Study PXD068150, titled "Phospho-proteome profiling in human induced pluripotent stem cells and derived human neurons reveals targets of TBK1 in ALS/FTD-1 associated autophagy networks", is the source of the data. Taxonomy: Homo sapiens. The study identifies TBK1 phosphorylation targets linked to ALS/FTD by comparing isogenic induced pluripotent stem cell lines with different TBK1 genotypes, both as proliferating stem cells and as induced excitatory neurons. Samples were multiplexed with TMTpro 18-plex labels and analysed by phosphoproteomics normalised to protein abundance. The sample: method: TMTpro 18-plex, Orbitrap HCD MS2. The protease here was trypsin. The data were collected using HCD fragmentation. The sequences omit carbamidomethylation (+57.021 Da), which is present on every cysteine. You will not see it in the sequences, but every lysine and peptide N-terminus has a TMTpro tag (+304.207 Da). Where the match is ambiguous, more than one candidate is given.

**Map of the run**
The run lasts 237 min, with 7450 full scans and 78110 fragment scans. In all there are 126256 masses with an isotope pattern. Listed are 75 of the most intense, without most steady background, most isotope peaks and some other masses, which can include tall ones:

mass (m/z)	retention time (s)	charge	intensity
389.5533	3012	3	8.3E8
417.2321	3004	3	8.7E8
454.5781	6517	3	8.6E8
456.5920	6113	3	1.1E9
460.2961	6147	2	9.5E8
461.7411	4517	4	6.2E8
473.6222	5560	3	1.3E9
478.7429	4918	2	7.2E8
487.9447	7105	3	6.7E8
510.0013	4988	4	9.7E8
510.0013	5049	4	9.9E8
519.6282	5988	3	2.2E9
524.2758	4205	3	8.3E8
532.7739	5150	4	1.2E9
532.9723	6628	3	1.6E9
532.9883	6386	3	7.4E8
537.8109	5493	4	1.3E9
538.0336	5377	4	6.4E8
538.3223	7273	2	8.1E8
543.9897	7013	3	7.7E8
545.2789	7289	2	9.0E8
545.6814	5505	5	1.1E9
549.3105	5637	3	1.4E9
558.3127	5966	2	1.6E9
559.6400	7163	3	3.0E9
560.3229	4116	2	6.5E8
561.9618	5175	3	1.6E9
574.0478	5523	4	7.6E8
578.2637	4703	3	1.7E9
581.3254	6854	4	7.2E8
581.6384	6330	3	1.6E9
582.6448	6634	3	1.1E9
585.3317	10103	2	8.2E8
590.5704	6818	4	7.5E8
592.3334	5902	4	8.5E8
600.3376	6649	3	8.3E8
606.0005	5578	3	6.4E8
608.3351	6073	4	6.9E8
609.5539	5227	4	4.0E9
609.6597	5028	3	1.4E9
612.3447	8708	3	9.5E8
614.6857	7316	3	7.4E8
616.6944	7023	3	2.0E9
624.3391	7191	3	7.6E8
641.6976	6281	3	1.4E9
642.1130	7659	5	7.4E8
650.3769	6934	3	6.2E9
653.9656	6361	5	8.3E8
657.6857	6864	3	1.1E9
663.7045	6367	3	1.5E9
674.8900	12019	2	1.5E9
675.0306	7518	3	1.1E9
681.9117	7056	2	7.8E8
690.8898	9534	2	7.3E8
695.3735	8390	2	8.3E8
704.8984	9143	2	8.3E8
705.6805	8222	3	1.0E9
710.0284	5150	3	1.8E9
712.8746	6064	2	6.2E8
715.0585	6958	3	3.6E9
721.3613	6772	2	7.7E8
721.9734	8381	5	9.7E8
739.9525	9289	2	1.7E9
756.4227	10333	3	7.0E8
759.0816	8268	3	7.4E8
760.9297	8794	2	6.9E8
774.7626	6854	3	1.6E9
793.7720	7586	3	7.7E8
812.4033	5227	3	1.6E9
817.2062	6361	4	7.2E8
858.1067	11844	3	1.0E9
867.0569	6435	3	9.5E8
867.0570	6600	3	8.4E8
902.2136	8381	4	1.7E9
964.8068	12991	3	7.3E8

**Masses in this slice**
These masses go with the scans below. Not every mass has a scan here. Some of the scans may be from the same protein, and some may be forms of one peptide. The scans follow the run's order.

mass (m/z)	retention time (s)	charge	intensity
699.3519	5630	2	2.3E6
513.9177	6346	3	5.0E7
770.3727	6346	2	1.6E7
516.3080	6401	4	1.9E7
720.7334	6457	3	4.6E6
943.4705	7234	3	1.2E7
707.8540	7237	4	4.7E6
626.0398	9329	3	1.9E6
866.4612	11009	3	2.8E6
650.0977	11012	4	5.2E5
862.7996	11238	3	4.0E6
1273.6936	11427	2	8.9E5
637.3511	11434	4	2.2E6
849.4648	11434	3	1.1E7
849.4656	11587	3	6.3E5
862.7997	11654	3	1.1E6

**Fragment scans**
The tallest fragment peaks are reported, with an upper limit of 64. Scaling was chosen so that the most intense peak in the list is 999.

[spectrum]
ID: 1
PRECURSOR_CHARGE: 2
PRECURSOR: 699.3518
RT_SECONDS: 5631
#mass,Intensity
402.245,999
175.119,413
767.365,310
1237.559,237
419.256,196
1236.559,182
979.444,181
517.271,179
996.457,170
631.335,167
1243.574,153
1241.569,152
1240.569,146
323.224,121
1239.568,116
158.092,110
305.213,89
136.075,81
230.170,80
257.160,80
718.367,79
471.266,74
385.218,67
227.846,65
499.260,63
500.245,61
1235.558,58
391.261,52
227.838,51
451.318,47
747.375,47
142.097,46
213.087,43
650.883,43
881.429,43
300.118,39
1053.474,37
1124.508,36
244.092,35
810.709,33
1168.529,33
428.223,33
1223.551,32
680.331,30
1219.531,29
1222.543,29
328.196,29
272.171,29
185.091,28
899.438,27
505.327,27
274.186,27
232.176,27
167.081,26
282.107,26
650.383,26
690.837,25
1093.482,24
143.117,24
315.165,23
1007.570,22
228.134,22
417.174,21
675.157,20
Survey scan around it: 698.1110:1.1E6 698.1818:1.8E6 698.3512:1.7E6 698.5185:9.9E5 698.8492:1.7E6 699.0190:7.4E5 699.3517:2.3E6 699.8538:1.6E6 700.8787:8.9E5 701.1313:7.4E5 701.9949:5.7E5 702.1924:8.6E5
Call: NPDSYN(+0.98)GAVR, high
Protein: NudC domain-containing protein 3 (NUDCD3, Q8IVD9)
Matched peaks: 175.119 = y1, 274.186 = y2, 402.245 = y4, 517.271 = y5, 680.331 = y6, 767.365 = y7, 979.444 = y9, 419.256 = b1, 631.335 = b3, 718.367 = b4, 881.429 = b5, 996.457 = b6, 1053.474 = b7, 1124.508 = b8, 158.092 = y1-NH3, 257.160 = y2-NH3, 328.196 = y3-NH3, 385.218 = y4-NH3, 500.245 = y5-NH3, 391.261 = a1, 690.837 = precursor-NH3²⁺, 185.091 = internal-PD-CO, 213.087 = internal-PD, 228.134 = internal-GAV, 244.092 = internal-N(+0.98)GA, 282.107 = internal-PDS-H2O, 300.118 = internal-PDS, 136.075 = immonium Y, 305.213 = tag ion

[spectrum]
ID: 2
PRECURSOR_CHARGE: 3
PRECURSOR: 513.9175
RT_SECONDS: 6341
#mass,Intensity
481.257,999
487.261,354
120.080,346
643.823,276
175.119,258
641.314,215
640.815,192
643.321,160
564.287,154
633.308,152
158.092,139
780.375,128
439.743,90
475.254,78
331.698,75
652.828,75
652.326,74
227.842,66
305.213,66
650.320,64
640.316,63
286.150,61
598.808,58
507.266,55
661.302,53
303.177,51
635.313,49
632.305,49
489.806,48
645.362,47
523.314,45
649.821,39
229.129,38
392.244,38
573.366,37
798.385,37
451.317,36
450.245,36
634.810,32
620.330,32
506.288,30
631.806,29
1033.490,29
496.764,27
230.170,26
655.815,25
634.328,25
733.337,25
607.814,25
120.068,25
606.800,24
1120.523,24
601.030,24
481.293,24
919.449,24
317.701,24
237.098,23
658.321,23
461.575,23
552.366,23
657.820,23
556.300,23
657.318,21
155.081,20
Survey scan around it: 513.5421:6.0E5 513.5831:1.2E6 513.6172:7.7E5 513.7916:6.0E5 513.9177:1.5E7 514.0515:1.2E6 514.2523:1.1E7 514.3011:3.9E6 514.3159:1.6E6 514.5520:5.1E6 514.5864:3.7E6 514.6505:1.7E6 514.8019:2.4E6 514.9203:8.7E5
Call: SNRFS(+79.97)GGFGAR, high
Protein: ATP-dependent RNA helicase DDX3Y (DDX3Y, O15523)
Matched peaks: 175.119 = y1, 303.177 = y3, 450.245 = y4, 507.266 = y5, 564.287 = y6, 392.244 = b1, 506.288 = b2, 331.698 = b3²⁺, 158.092 = y1-NH3, 229.129 = y2-NH3, 286.150 = y3-NH3, 633.308 = y7-H3PO4, 780.375 = y8-H3PO4, 645.362 = b3-NH3, 439.743 = b5-H3PO4²⁺, 496.764 = b7-H3PO4²⁺, 598.808 = b9-H3PO4²⁺, 634.328 = b10-H3PO4²⁺, 481.257 = precursor-H3PO4³⁺, 120.080 = immonium F, 305.213 = tag ion

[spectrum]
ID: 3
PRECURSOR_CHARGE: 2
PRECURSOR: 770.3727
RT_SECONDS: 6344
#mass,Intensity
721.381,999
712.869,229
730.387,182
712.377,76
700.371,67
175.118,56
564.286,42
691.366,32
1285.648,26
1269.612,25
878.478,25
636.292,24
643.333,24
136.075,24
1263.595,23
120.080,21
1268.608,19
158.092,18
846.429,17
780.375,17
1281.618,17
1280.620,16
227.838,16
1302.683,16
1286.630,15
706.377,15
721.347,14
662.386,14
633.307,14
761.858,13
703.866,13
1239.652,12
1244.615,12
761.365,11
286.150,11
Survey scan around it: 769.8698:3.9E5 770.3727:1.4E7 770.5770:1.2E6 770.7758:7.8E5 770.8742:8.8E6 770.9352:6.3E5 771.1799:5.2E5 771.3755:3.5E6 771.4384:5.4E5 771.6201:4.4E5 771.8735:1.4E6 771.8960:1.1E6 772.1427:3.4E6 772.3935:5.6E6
Call: SNRFS(+79.97)GGFGAR, fairly high
Protein: ATP-dependent RNA helicase DDX3Y (DDX3Y, O15523)
Matched peaks: 175.118 = y1, 564.286 = y6, 662.386 = b3, 158.092 = y1-NH3, 286.150 = y3-NH3, 633.307 = y7-H3PO4, 780.375 = y8-H3PO4, 878.478 = b5-H3PO4, 721.381 = precursor-H3PO4²⁺, 761.365 = precursor-H2O²⁺, 761.858 = precursor-NH3²⁺, 120.080 = immonium F

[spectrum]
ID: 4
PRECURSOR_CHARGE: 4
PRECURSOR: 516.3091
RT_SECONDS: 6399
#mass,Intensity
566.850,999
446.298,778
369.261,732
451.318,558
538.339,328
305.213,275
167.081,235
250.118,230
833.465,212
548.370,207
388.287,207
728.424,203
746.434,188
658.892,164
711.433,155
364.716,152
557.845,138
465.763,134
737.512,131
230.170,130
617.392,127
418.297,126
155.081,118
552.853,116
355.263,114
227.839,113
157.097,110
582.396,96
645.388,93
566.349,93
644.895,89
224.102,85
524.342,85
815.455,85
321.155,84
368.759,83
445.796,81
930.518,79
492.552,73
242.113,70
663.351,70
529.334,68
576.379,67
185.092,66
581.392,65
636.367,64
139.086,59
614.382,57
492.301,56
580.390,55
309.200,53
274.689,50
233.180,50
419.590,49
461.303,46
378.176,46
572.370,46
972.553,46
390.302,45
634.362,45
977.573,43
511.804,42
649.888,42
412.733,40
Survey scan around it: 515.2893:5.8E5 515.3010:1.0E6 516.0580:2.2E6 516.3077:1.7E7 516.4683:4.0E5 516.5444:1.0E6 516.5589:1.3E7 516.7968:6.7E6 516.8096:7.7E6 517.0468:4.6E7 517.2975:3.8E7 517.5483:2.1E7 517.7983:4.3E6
Call: KPGPSGPSES(-18.01)PK, fairly high
Protein: Chromosome alignment-maintaining phosphoprotein 1 (CHAMP1, Q96JM3)
Matched peaks: 451.318 = y1, 548.370 = y2, 274.689 = y2²⁺, 617.392 = y3, 309.200 = y3²⁺, 746.434 = y4, 833.465 = y5, 930.518 = y6, 465.763 = y6²⁺, 663.351 = y11²⁺, 737.512 = b1, 369.261 = b1²⁺, 446.298 = b3²⁺, 538.339 = b5²⁺, 566.850 = b6²⁺, 658.892 = b8²⁺, 728.424 = y4-H2O, 364.716 = y4-H2O²⁺, 815.455 = y5-H2O, 529.334 = b5-H2O²⁺, 557.845 = b6-H2O²⁺, 649.888 = b8-H2O²⁺, 511.804 = precursor-H2O⁴⁺, 139.086 = internal-S(-18.01)P-CO, 155.081 = internal-PG, 157.097 = internal-PS-CO, 167.081 = internal-S(-18.01)P, 185.092 = internal-PS, 224.102 = internal-GPS-H2O, 242.113 = internal-GPS, 305.213 = tag ion

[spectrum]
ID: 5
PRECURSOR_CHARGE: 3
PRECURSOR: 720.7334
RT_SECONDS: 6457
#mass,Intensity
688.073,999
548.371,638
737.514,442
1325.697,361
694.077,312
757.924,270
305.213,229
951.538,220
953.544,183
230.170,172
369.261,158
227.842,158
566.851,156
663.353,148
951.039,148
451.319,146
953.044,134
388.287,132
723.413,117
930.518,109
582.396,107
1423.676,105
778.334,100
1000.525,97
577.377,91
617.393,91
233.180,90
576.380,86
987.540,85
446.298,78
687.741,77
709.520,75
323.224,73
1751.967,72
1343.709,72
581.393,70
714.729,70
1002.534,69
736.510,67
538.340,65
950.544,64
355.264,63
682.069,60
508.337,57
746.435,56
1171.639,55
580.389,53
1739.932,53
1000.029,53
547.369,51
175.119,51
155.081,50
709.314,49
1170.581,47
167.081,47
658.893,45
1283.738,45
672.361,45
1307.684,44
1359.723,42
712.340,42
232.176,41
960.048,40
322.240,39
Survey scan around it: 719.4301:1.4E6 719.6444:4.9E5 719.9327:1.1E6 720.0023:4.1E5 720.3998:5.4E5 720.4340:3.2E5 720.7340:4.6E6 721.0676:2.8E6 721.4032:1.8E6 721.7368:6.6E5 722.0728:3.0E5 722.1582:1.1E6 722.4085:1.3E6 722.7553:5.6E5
Compared with scan 4, this peptide measures about 97.97 Da heavier. Shared peaks include scan 4's b1, b1²⁺, b3²⁺, b5²⁺, b6²⁺, b8²⁺, y1 and y2. Shifted by that mass, divided by the ion's charge: scan 4's y11²⁺ to 712.340.
Call: KPGPSGPSES(+79.97)PK, high
Protein: Chromosome alignment-maintaining phosphoprotein 1 (CHAMP1, Q96JM3)
Matched peaks: 451.319 = y1, 548.371 = y2, 1423.676 = y11, 712.340 = y11²⁺, 737.514 = b1, 369.261 = b1²⁺, 446.298 = b3²⁺, 538.340 = b5²⁺, 566.851 = b6²⁺, 658.893 = b8²⁺, 723.413 = b9²⁺, 617.393 = y3-H3PO4, 746.435 = y4-H3PO4, 930.518 = y6-H3PO4, 987.540 = y7-H3PO4, 1325.697 = y11-H3PO4, 663.353 = y11-H3PO4²⁺, 757.924 = b10-H3PO4²⁺, 709.520 = a1, 688.073 = precursor-H3PO4³⁺, 714.729 = precursor-H2O³⁺, 155.081 = internal-PG, 305.213 = tag ion

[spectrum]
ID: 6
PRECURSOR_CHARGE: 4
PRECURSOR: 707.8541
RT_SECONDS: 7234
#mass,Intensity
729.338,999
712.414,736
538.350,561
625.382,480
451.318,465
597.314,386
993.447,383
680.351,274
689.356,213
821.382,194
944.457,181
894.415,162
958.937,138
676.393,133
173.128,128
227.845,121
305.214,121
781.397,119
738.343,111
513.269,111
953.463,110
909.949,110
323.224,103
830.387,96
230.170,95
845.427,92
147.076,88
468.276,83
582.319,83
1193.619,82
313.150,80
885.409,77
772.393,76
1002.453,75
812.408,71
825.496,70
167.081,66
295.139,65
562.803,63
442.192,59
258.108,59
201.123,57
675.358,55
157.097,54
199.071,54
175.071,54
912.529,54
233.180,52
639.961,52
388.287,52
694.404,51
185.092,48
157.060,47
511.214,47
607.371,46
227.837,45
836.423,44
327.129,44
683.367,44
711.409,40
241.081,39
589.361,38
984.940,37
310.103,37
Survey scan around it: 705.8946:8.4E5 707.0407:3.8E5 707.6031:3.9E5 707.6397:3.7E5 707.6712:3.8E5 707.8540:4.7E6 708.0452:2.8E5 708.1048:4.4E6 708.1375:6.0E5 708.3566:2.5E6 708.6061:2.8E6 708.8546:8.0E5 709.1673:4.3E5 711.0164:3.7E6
Call: YNTEGRVS(+79.97)PSPSQESLSSSK, high
Protein: WD repeat-containing protein 44 (WDR44, Q5JSH3)
Matched peaks: 451.318 = y1, 538.350 = y2, 625.382 = y3, 712.414 = y4, 825.496 = y5, 912.529 = y6, 468.276 = b1, 582.319 = b2, 683.367 = b3, 812.408 = b4, 513.269 = b6²⁺, 562.803 = b7²⁺, 738.343 = b10²⁺, 830.387 = b12²⁺, 894.415 = b13²⁺, 958.937 = b14²⁺, 1002.453 = b15²⁺, 607.371 = y3-H2O, 694.404 = y4-H2O, 1193.619 = b8-H3PO4, 597.314 = b8-H3PO4²⁺, 689.356 = b10-H3PO4²⁺, 729.338 = b10-H2O²⁺, 781.397 = b12-H3PO4²⁺, 821.382 = b12-H2O²⁺, 845.427 = b13-H3PO4²⁺, 885.409 = b13-H2O²⁺, 909.949 = b14-H3PO4²⁺, 953.463 = b15-H3PO4²⁺, 993.447 = b15-H2O²⁺, 147.076 = internal-SS-CO, 157.060 = internal-SS-H2O, 157.097 = internal-PS-CO, 167.081 = internal-PS-H2O, 173.128 = internal-SL-CO, 175.071 = internal-SS, 185.092 = internal-PS, 201.123 = internal-SL, 258.108 = internal-QE, 295.139 = internal-PSQ-H2O, 313.150 = internal-PSQ, 442.192 = internal-PSQE, 305.214 = tag ion

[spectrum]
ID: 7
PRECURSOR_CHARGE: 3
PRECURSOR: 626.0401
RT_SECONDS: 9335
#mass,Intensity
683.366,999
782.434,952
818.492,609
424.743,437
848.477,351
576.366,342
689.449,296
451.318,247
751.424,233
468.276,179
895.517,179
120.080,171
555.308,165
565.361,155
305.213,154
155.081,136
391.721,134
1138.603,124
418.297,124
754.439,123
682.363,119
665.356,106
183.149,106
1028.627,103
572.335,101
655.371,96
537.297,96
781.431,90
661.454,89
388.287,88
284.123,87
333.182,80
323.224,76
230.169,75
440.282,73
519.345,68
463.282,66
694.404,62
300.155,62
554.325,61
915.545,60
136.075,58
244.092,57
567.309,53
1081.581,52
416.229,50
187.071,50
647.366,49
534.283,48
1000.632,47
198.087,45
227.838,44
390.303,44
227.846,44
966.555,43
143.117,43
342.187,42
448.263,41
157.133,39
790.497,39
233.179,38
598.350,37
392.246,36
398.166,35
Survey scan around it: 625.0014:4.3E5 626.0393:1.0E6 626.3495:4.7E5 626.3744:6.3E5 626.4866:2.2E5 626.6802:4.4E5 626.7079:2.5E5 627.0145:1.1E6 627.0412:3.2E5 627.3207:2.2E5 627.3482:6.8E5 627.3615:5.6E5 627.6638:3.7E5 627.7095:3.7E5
Call: ITGIEPLPGENK, high
Protein: WD repeat-containing protein 44 (WDR44, Q5JSH3)
Matched peaks: 451.318 = y1, 565.361 = y2, 694.404 = y3, 751.424 = y4, 848.477 = y5, 424.743 = y5²⁺, 418.297 = b1, 519.345 = b2, 576.366 = b3, 689.449 = b4, 818.492 = b5, 915.545 = b6, 1028.627 = b7, 416.229 = y5-NH3²⁺, 390.303 = a1, 661.454 = a4, 790.497 = a5, 1000.632 = a7, 284.123 = internal-PGE, 300.155 = internal-GIE, 398.166 = internal-PGEN, 305.213 = tag ion

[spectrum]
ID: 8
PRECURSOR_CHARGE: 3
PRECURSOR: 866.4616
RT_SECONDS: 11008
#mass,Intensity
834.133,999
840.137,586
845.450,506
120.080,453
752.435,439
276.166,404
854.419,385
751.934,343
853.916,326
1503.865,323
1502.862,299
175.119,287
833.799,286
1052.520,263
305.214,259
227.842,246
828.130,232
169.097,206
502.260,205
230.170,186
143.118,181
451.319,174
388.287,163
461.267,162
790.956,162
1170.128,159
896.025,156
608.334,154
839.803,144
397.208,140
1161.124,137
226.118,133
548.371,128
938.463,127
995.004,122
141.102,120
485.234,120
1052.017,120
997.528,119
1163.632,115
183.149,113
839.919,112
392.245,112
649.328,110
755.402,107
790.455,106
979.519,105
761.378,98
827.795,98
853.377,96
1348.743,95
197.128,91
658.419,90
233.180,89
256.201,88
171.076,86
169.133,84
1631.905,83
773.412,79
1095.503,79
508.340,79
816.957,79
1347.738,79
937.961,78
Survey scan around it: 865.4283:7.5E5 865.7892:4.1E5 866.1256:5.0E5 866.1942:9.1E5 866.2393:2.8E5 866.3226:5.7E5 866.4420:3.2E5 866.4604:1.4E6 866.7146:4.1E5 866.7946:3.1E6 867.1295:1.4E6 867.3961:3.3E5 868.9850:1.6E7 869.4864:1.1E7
Call: SS(+79.97)FFIEPQKPVFPETR, high
Protein: Chromosome alignment-maintaining phosphoprotein 1 (CHAMP1, Q96JM3)
Matched peaks: 175.119 = y1, 276.166 = y2, 502.260 = y4, 649.328 = y5, 845.450 = y7, 1502.862 = y10, 751.934 = y10²⁺, 1631.905 = y11, 392.245 = b1, 853.377 = b4, 1095.503 = b6, 485.234 = y4-NH3, 461.267 = b2-H3PO4, 608.334 = b3-H3PO4, 755.402 = b4-H3PO4, 997.528 = b6-H3PO4, 833.799 = precursor-H3PO4³⁺, 658.419 = internal-PQK, 120.080 = immonium F, 305.214 = tag ion, 752.435 = y10²⁺ 13C, 1503.865 = y10 13C

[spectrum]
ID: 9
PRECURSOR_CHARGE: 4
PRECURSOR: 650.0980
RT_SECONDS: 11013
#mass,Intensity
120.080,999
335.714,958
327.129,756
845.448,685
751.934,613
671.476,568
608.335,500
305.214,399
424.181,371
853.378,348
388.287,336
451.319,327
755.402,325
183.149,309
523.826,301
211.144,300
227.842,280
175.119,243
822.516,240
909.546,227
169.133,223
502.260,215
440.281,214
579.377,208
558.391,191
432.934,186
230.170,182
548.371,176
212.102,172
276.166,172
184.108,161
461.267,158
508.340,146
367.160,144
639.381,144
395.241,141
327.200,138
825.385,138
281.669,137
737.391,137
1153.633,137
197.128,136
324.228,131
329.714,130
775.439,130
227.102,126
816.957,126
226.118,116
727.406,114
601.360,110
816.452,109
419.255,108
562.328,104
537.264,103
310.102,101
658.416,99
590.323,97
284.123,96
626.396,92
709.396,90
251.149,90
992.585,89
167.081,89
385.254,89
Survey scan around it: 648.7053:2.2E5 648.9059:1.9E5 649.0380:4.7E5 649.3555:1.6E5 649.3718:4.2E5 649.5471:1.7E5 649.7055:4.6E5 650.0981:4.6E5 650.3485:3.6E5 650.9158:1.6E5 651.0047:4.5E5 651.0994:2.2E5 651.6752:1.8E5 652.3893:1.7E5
The same neutral mass as scan 8, in a different charge state and at about the same time. Shared peaks include scan 8's b4, y1, y2, y4, y7 and y10²⁺.
Call: SS(+79.97)FFIEPQKPVFPETR, medium; alternatively S(+79.97)SFFIEPQKPVFPETR, very low
Protein: Chromosome alignment-maintaining phosphoprotein 1 (CHAMP1, Q96JM3)
Matched peaks (best match): 175.119 = y1, 276.166 = y2, 502.260 = y4, 845.448 = y7, 639.381 = y8²⁺, 751.934 = y10²⁺, 816.452 = y11²⁺, 853.378 = b4, 461.267 = b2-H3PO4, 608.335 = b3-H3PO4, 755.402 = b4-H3PO4, 825.385 = a4, 658.416 = internal-PQK, 120.080 = immonium F, 305.214 = tag ion, 816.957 = y11²⁺ 13C

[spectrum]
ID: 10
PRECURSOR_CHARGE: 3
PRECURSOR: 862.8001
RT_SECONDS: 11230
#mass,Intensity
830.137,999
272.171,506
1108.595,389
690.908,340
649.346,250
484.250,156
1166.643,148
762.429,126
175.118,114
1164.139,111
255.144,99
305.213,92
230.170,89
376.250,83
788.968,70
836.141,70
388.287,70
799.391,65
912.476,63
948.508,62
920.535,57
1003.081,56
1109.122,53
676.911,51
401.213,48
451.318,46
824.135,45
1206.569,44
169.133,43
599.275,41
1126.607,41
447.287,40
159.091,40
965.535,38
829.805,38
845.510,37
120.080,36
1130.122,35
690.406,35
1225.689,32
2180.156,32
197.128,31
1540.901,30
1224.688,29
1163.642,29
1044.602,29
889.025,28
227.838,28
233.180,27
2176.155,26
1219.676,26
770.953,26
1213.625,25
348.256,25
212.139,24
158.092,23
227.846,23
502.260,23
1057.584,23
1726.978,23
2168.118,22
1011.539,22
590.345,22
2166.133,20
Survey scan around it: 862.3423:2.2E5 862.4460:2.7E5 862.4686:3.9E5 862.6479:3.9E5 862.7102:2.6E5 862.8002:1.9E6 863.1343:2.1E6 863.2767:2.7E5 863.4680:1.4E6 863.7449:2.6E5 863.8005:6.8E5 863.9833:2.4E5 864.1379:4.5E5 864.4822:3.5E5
Call: AASDIWKPVLSIDT(+79.97)EPR, high
Protein: Chromosome alignment-maintaining phosphoprotein 1 (CHAMP1, Q96JM3)
Matched peaks: 175.118 = y1, 272.171 = y2, 401.213 = y3, 1206.569 = y10, 376.250 = b1, 447.287 = b2, 649.346 = b4, 762.429 = b5, 948.508 = b6, 690.908 = b7²⁺, 788.968 = b9²⁺, 845.510 = b10²⁺, 889.025 = b11²⁺, 1003.081 = b13²⁺, 158.092 = y1-NH3, 255.144 = y2-NH3, 484.250 = y4-H3PO4, 599.275 = y5-H3PO4, 799.391 = y7-H3PO4, 912.476 = y8-H3PO4, 1011.539 = y9-H3PO4, 1108.595 = y10-H3PO4, 1540.901 = y11-H3PO4, 770.953 = y11-H3PO4²⁺, 1726.978 = y12-H3PO4, 920.535 = y13-H3PO4²⁺, 1044.602 = b14-H3PO4²⁺, 1109.122 = b15-H3PO4²⁺, 348.256 = a1, 830.137 = precursor-H3PO4³⁺, 169.133 = internal-PV-CO, 197.128 = internal-PV, 159.091 = immonium W, 305.213 = tag ion

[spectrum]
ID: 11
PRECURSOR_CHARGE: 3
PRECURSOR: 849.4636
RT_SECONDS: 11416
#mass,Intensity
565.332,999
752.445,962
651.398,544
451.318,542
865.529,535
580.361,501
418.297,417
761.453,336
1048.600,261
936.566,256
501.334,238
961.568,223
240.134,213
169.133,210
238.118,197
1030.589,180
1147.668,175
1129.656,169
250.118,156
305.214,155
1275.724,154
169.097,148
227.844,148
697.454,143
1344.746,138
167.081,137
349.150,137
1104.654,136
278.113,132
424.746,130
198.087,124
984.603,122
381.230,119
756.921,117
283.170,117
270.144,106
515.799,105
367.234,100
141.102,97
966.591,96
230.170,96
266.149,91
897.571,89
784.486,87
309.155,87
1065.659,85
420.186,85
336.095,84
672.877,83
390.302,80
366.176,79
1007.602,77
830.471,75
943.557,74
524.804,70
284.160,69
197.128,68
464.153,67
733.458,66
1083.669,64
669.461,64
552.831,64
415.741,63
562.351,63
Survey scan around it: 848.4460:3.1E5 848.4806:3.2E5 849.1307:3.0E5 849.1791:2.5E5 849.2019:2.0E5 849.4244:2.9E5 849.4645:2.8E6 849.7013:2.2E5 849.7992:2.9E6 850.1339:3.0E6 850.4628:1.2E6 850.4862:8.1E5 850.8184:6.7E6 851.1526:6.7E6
Call: LM(+15.99)PVSLSVQS(+79.97)PAALTAEK, high
Protein: Protein HIRA (HIRA, P54198)
Matched peaks: 451.318 = y1, 580.361 = y2, 651.398 = y3, 752.445 = y4, 865.529 = y5, 936.566 = y6, 1007.602 = y7, 1104.654 = y8, 552.831 = y8²⁺, 418.297 = b1, 565.332 = b2, 761.453 = b4, 961.568 = b6, 1048.600 = b7, 1147.668 = b8, 1275.724 = b9, 562.351 = y2-H2O, 501.334 = b2-CH4SO, 697.454 = b4-CH4SO, 784.486 = b5-CH4SO, 830.471 = b5-H2O, 897.571 = b6-CH4SO, 943.557 = b6-H2O, 984.603 = b7-CH4SO, 1030.589 = b7-H2O, 1083.669 = b8-CH4SO, 1129.656 = b8-H2O, 1344.746 = b10-H3PO4, 390.302 = a1, 733.458 = a4, 141.102 = internal-PA-CO, 169.097 = internal-PA, 169.133 = internal-PV-CO, 197.128 = internal-PV, 240.134 = internal-PAA, 266.149 = internal-PVS-H2O, 284.160 = internal-PVS, 336.095 = internal-S(+79.97)PA, 464.153 = internal-QS(+79.97)PA, 305.214 = tag ion

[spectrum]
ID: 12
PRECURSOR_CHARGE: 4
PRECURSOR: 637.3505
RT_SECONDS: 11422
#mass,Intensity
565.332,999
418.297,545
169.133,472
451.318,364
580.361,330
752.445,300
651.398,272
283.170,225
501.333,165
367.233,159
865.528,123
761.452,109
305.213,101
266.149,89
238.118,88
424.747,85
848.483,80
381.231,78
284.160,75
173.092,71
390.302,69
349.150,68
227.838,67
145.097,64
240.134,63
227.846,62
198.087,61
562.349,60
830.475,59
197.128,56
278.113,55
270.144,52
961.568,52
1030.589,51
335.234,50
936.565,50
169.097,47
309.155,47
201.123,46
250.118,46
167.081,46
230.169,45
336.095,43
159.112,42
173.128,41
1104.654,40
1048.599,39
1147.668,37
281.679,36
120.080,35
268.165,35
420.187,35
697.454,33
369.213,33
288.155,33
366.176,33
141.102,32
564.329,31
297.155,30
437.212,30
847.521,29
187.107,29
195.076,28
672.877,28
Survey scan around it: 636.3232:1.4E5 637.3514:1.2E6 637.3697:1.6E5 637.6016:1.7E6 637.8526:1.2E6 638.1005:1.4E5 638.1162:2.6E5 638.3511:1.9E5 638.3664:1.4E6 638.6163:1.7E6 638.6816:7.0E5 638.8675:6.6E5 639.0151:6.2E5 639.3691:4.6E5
The same neutral mass as scan 11, at another charge and at about the same time. The peaks in common include scan 11's b8, y1, y2, y3, y4, y5, y6 and y8.
Call: LM(+15.99)PVSLSVQS(+79.97)PAALTAEK, high
Protein: Protein HIRA (HIRA, P54198)
Matched peaks: 451.318 = y1, 580.361 = y2, 651.398 = y3, 752.445 = y4, 865.528 = y5, 936.565 = y6, 1104.654 = y8, 418.297 = b1, 565.332 = b2, 761.452 = b4, 848.483 = b5, 961.568 = b6, 1048.599 = b7, 1147.668 = b8, 562.349 = y2-H2O, 281.679 = y2-H2O²⁺, 847.521 = y5-H2O, 501.333 = b2-CH4SO, 697.454 = b4-CH4SO, 830.475 = b5-H2O, 1030.589 = b7-H2O, 390.302 = a1, 141.102 = internal-PA-CO, 145.097 = internal-TA-CO, 159.112 = internal-VS-CO, 169.097 = internal-PA, 169.133 = internal-PV-CO, 173.092 = internal-TA, 173.128 = internal-SL-CO, 187.107 = internal-VS, 197.128 = internal-PV, 201.123 = internal-SL, 240.134 = internal-PAA, 266.149 = internal-PVS-H2O, 270.144 = internal-SLS-H2O, 284.160 = internal-PVS, 288.155 = internal-SLS, 336.095 = internal-S(+79.97)PA, 305.213 = tag ion

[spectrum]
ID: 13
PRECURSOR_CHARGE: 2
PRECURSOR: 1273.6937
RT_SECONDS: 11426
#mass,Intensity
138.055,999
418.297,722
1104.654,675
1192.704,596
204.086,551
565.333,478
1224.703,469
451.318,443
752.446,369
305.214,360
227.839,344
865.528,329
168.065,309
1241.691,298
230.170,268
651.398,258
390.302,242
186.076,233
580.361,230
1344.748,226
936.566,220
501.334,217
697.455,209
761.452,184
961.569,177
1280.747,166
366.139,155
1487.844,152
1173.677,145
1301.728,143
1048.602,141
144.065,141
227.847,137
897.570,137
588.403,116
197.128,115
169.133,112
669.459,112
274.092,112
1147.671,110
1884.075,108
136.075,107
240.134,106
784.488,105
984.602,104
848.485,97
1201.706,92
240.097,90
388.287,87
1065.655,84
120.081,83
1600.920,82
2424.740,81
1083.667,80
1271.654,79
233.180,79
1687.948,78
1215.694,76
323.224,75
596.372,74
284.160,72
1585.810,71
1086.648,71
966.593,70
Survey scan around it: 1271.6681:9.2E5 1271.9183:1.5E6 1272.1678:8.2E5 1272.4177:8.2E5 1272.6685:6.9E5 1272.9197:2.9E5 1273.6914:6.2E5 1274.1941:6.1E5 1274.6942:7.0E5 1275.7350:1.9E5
Same neutral mass as scan 12, at another charge and at about the same time. Recurring here: that scan's b8, y1, y2, y3, y4, y5, y6 and y8.
Call: LM(+15.99)PVSLSVQS(+79.97)PAALTAEK, high
Protein: Protein HIRA (HIRA, P54198)
Matched peaks: 451.318 = y1, 580.361 = y2, 651.398 = y3, 752.446 = y4, 865.528 = y5, 936.566 = y6, 1104.654 = y8, 1271.654 = y9, 1585.810 = y12, 418.297 = b1, 565.333 = b2, 761.452 = b4, 848.485 = b5, 961.569 = b6, 1048.602 = b7, 1147.671 = b8, 1086.648 = y8-H2O, 1173.677 = y9-H3PO4, 1301.728 = y10-H3PO4, 1487.844 = y12-H3PO4, 1600.920 = y13-H3PO4, 1687.948 = y14-H3PO4, 1884.075 = y16-H3PO4, 501.334 = b2-CH4SO, 697.455 = b4-CH4SO, 784.488 = b5-CH4SO, 897.570 = b6-CH4SO, 984.602 = b7-CH4SO, 1083.667 = b8-CH4SO, 1344.748 = b10-H3PO4, 390.302 = a1, 1224.703 = precursor-H3PO4²⁺, 1241.691 = precursor-CH4SO²⁺, 169.133 = internal-PV-CO, 197.128 = internal-PV, 240.134 = internal-PAA, 284.160 = internal-PVS, 305.214 = tag ion

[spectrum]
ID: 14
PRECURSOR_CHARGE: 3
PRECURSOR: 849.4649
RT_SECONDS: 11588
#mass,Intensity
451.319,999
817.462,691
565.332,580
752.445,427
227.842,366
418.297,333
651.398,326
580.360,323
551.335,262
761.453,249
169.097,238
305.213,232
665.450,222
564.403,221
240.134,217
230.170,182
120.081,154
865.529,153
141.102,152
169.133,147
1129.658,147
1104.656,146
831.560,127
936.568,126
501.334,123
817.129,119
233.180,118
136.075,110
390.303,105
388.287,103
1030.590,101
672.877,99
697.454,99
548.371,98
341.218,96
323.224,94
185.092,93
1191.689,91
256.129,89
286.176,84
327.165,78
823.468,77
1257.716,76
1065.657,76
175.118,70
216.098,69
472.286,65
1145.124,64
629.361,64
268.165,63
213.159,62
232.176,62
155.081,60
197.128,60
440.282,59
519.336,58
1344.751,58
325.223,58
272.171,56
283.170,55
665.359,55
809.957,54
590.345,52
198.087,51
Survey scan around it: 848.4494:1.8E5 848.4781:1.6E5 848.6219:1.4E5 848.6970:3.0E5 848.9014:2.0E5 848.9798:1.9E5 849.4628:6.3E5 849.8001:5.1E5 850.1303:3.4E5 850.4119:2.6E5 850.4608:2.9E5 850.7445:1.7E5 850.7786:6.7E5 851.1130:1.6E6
The same neutral mass as scan 13, in a different charge state, but 3 min later. A modification may sit on another residue here, which would move the fragments between the two sites. The peaks in common include scan 13's b4, y1, y2, y3, y4, y5, y6 and y8.
Call: LM(+15.99)PVS(+79.97)LSVQSPAALTAEK, fairly high; alternatively LM(+15.99)PVSLS(+79.97)VQSPAALTAEK, very low
Protein: Protein HIRA (HIRA, P54198)
Matched peaks (best match): 451.319 = y1, 580.360 = y2, 651.398 = y3, 752.445 = y4, 865.529 = y5, 936.568 = y6, 1104.656 = y8, 1191.689 = y9, 418.297 = b1, 565.332 = b2, 761.453 = b4, 501.334 = b2-CH4SO, 697.454 = b4-CH4SO, 1030.590 = b7-H3PO4, 1129.658 = b8-H3PO4, 1257.716 = b9-H3PO4, 1344.751 = b10-H3PO4, 390.303 = a1, 141.102 = internal-PA-CO, 169.097 = internal-PA, 169.133 = internal-PV-CO, 185.092 = internal-SP, 197.128 = internal-PV, 198.087 = internal-QS-H2O, 216.098 = internal-QS, 240.134 = internal-PAA, 256.129 = internal-SPA, 268.165 = internal-ALT-H2O, 286.176 = internal-ALT, 327.165 = internal-SPAA, 305.213 = tag ion

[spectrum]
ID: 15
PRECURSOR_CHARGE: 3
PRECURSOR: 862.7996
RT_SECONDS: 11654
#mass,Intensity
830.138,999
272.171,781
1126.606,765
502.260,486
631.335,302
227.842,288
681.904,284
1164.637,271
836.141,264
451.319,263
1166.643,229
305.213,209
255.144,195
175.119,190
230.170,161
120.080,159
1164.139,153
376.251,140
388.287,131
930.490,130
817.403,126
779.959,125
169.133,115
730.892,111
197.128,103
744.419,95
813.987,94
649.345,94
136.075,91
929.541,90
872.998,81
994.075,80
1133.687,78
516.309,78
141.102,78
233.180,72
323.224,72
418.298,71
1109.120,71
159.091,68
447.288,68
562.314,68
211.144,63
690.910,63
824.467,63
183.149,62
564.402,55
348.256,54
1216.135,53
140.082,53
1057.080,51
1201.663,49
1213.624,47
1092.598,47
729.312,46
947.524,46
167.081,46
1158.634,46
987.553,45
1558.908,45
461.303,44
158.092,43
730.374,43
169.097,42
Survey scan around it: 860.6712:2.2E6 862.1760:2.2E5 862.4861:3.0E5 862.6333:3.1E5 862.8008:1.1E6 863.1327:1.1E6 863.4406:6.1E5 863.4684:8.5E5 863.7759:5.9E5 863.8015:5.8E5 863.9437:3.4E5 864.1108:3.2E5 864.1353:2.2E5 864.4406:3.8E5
Same precursor as scan 10, but 7 min later. A modification may sit on another residue here, which would move the fragments between the two sites. The peaks in common include that scan's b1, b2, y1 and y2.
Call: AAS(+79.97)DIWKPVLSIDTEPR, high
Protein: Chromosome alignment-maintaining phosphoprotein 1 (CHAMP1, Q96JM3)
Matched peaks: 175.119 = y1, 272.171 = y2, 502.260 = y4, 730.374 = y6, 817.403 = y7, 930.490 = y8, 1126.606 = y10, 1558.908 = y11, 779.959 = y11²⁺, 872.998 = y12²⁺, 929.541 = y13²⁺, 376.251 = b1, 447.288 = b2, 729.312 = b4, 730.892 = b7²⁺, 158.092 = y1-NH3, 255.144 = y2-NH3, 1057.080 = y16-H3PO4²⁺, 516.309 = b3-H3PO4, 631.335 = b4-H3PO4, 744.419 = b5-H3PO4, 681.904 = b7-H3PO4²⁺, 994.075 = b13-H3PO4²⁺, 1109.120 = b15-H3PO4²⁺, 348.256 = a1, 830.138 = precursor-H3PO4³⁺, 169.133 = internal-PV-CO, 197.128 = internal-PV, 159.091 = immonium W, 305.213 = tag ion

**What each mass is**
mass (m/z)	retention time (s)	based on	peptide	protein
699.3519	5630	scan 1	NPDSYN(+0.98)GAVR	NUDCD3
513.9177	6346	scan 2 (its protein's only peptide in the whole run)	SNRFS(+79.97)GGFGAR	DDX3Y (rests on one peptide)
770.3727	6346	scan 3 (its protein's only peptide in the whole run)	SNRFS(+79.97)GGFGAR	DDX3Y (rests on one peptide)
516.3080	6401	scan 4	KPGPSGPSES(-18.01)PK	CHAMP1
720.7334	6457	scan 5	KPGPSGPSES(+79.97)PK	CHAMP1
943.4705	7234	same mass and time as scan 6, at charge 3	YNTEGRVS(+79.97)PSPSQESLSSSK	WDR44
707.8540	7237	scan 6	YNTEGRVS(+79.97)PSPSQESLSSSK	WDR44
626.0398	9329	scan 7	ITGIEPLPGENK	WDR44
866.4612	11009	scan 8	SS(+79.97)FFIEPQKPVFPETR	CHAMP1
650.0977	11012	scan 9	SS(+79.97)FFIEPQKPVFPETR (site uncertain)	CHAMP1
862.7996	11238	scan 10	AASDIWKPVLSIDT(+79.97)EPR	CHAMP1
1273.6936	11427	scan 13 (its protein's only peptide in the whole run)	LM(+15.99)PVSLSVQS(+79.97)PAALTAEK	HIRA (rests on one peptide)
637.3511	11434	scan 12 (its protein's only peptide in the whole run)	LM(+15.99)PVSLSVQS(+79.97)PAALTAEK	HIRA (rests on one peptide)
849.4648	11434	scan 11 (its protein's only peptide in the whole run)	LM(+15.99)PVSLSVQS(+79.97)PAALTAEK	HIRA (rests on one peptide)
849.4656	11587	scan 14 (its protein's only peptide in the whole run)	LM(+15.99)PVS(+79.97)LSVQSPAALTAEK (site uncertain)	HIRA (rests on one peptide)
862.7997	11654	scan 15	AAS(+79.97)DIWKPVLSIDTEPR	CHAMP1

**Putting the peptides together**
- Scans 4, 5, 8, 9, 10 and 15: 3 peptides of Chromosome alignment-maintaining phosphoprotein 1 (CHAMP1, Q96JM3). These scans cover residues 482-526 of its 812 residues.
- Scans 6 and 7: 2 peptides of WD repeat-containing protein 44 (WDR44, Q5JSH3). These scans cover residues 554-573 and 745-756 of its 913 residues.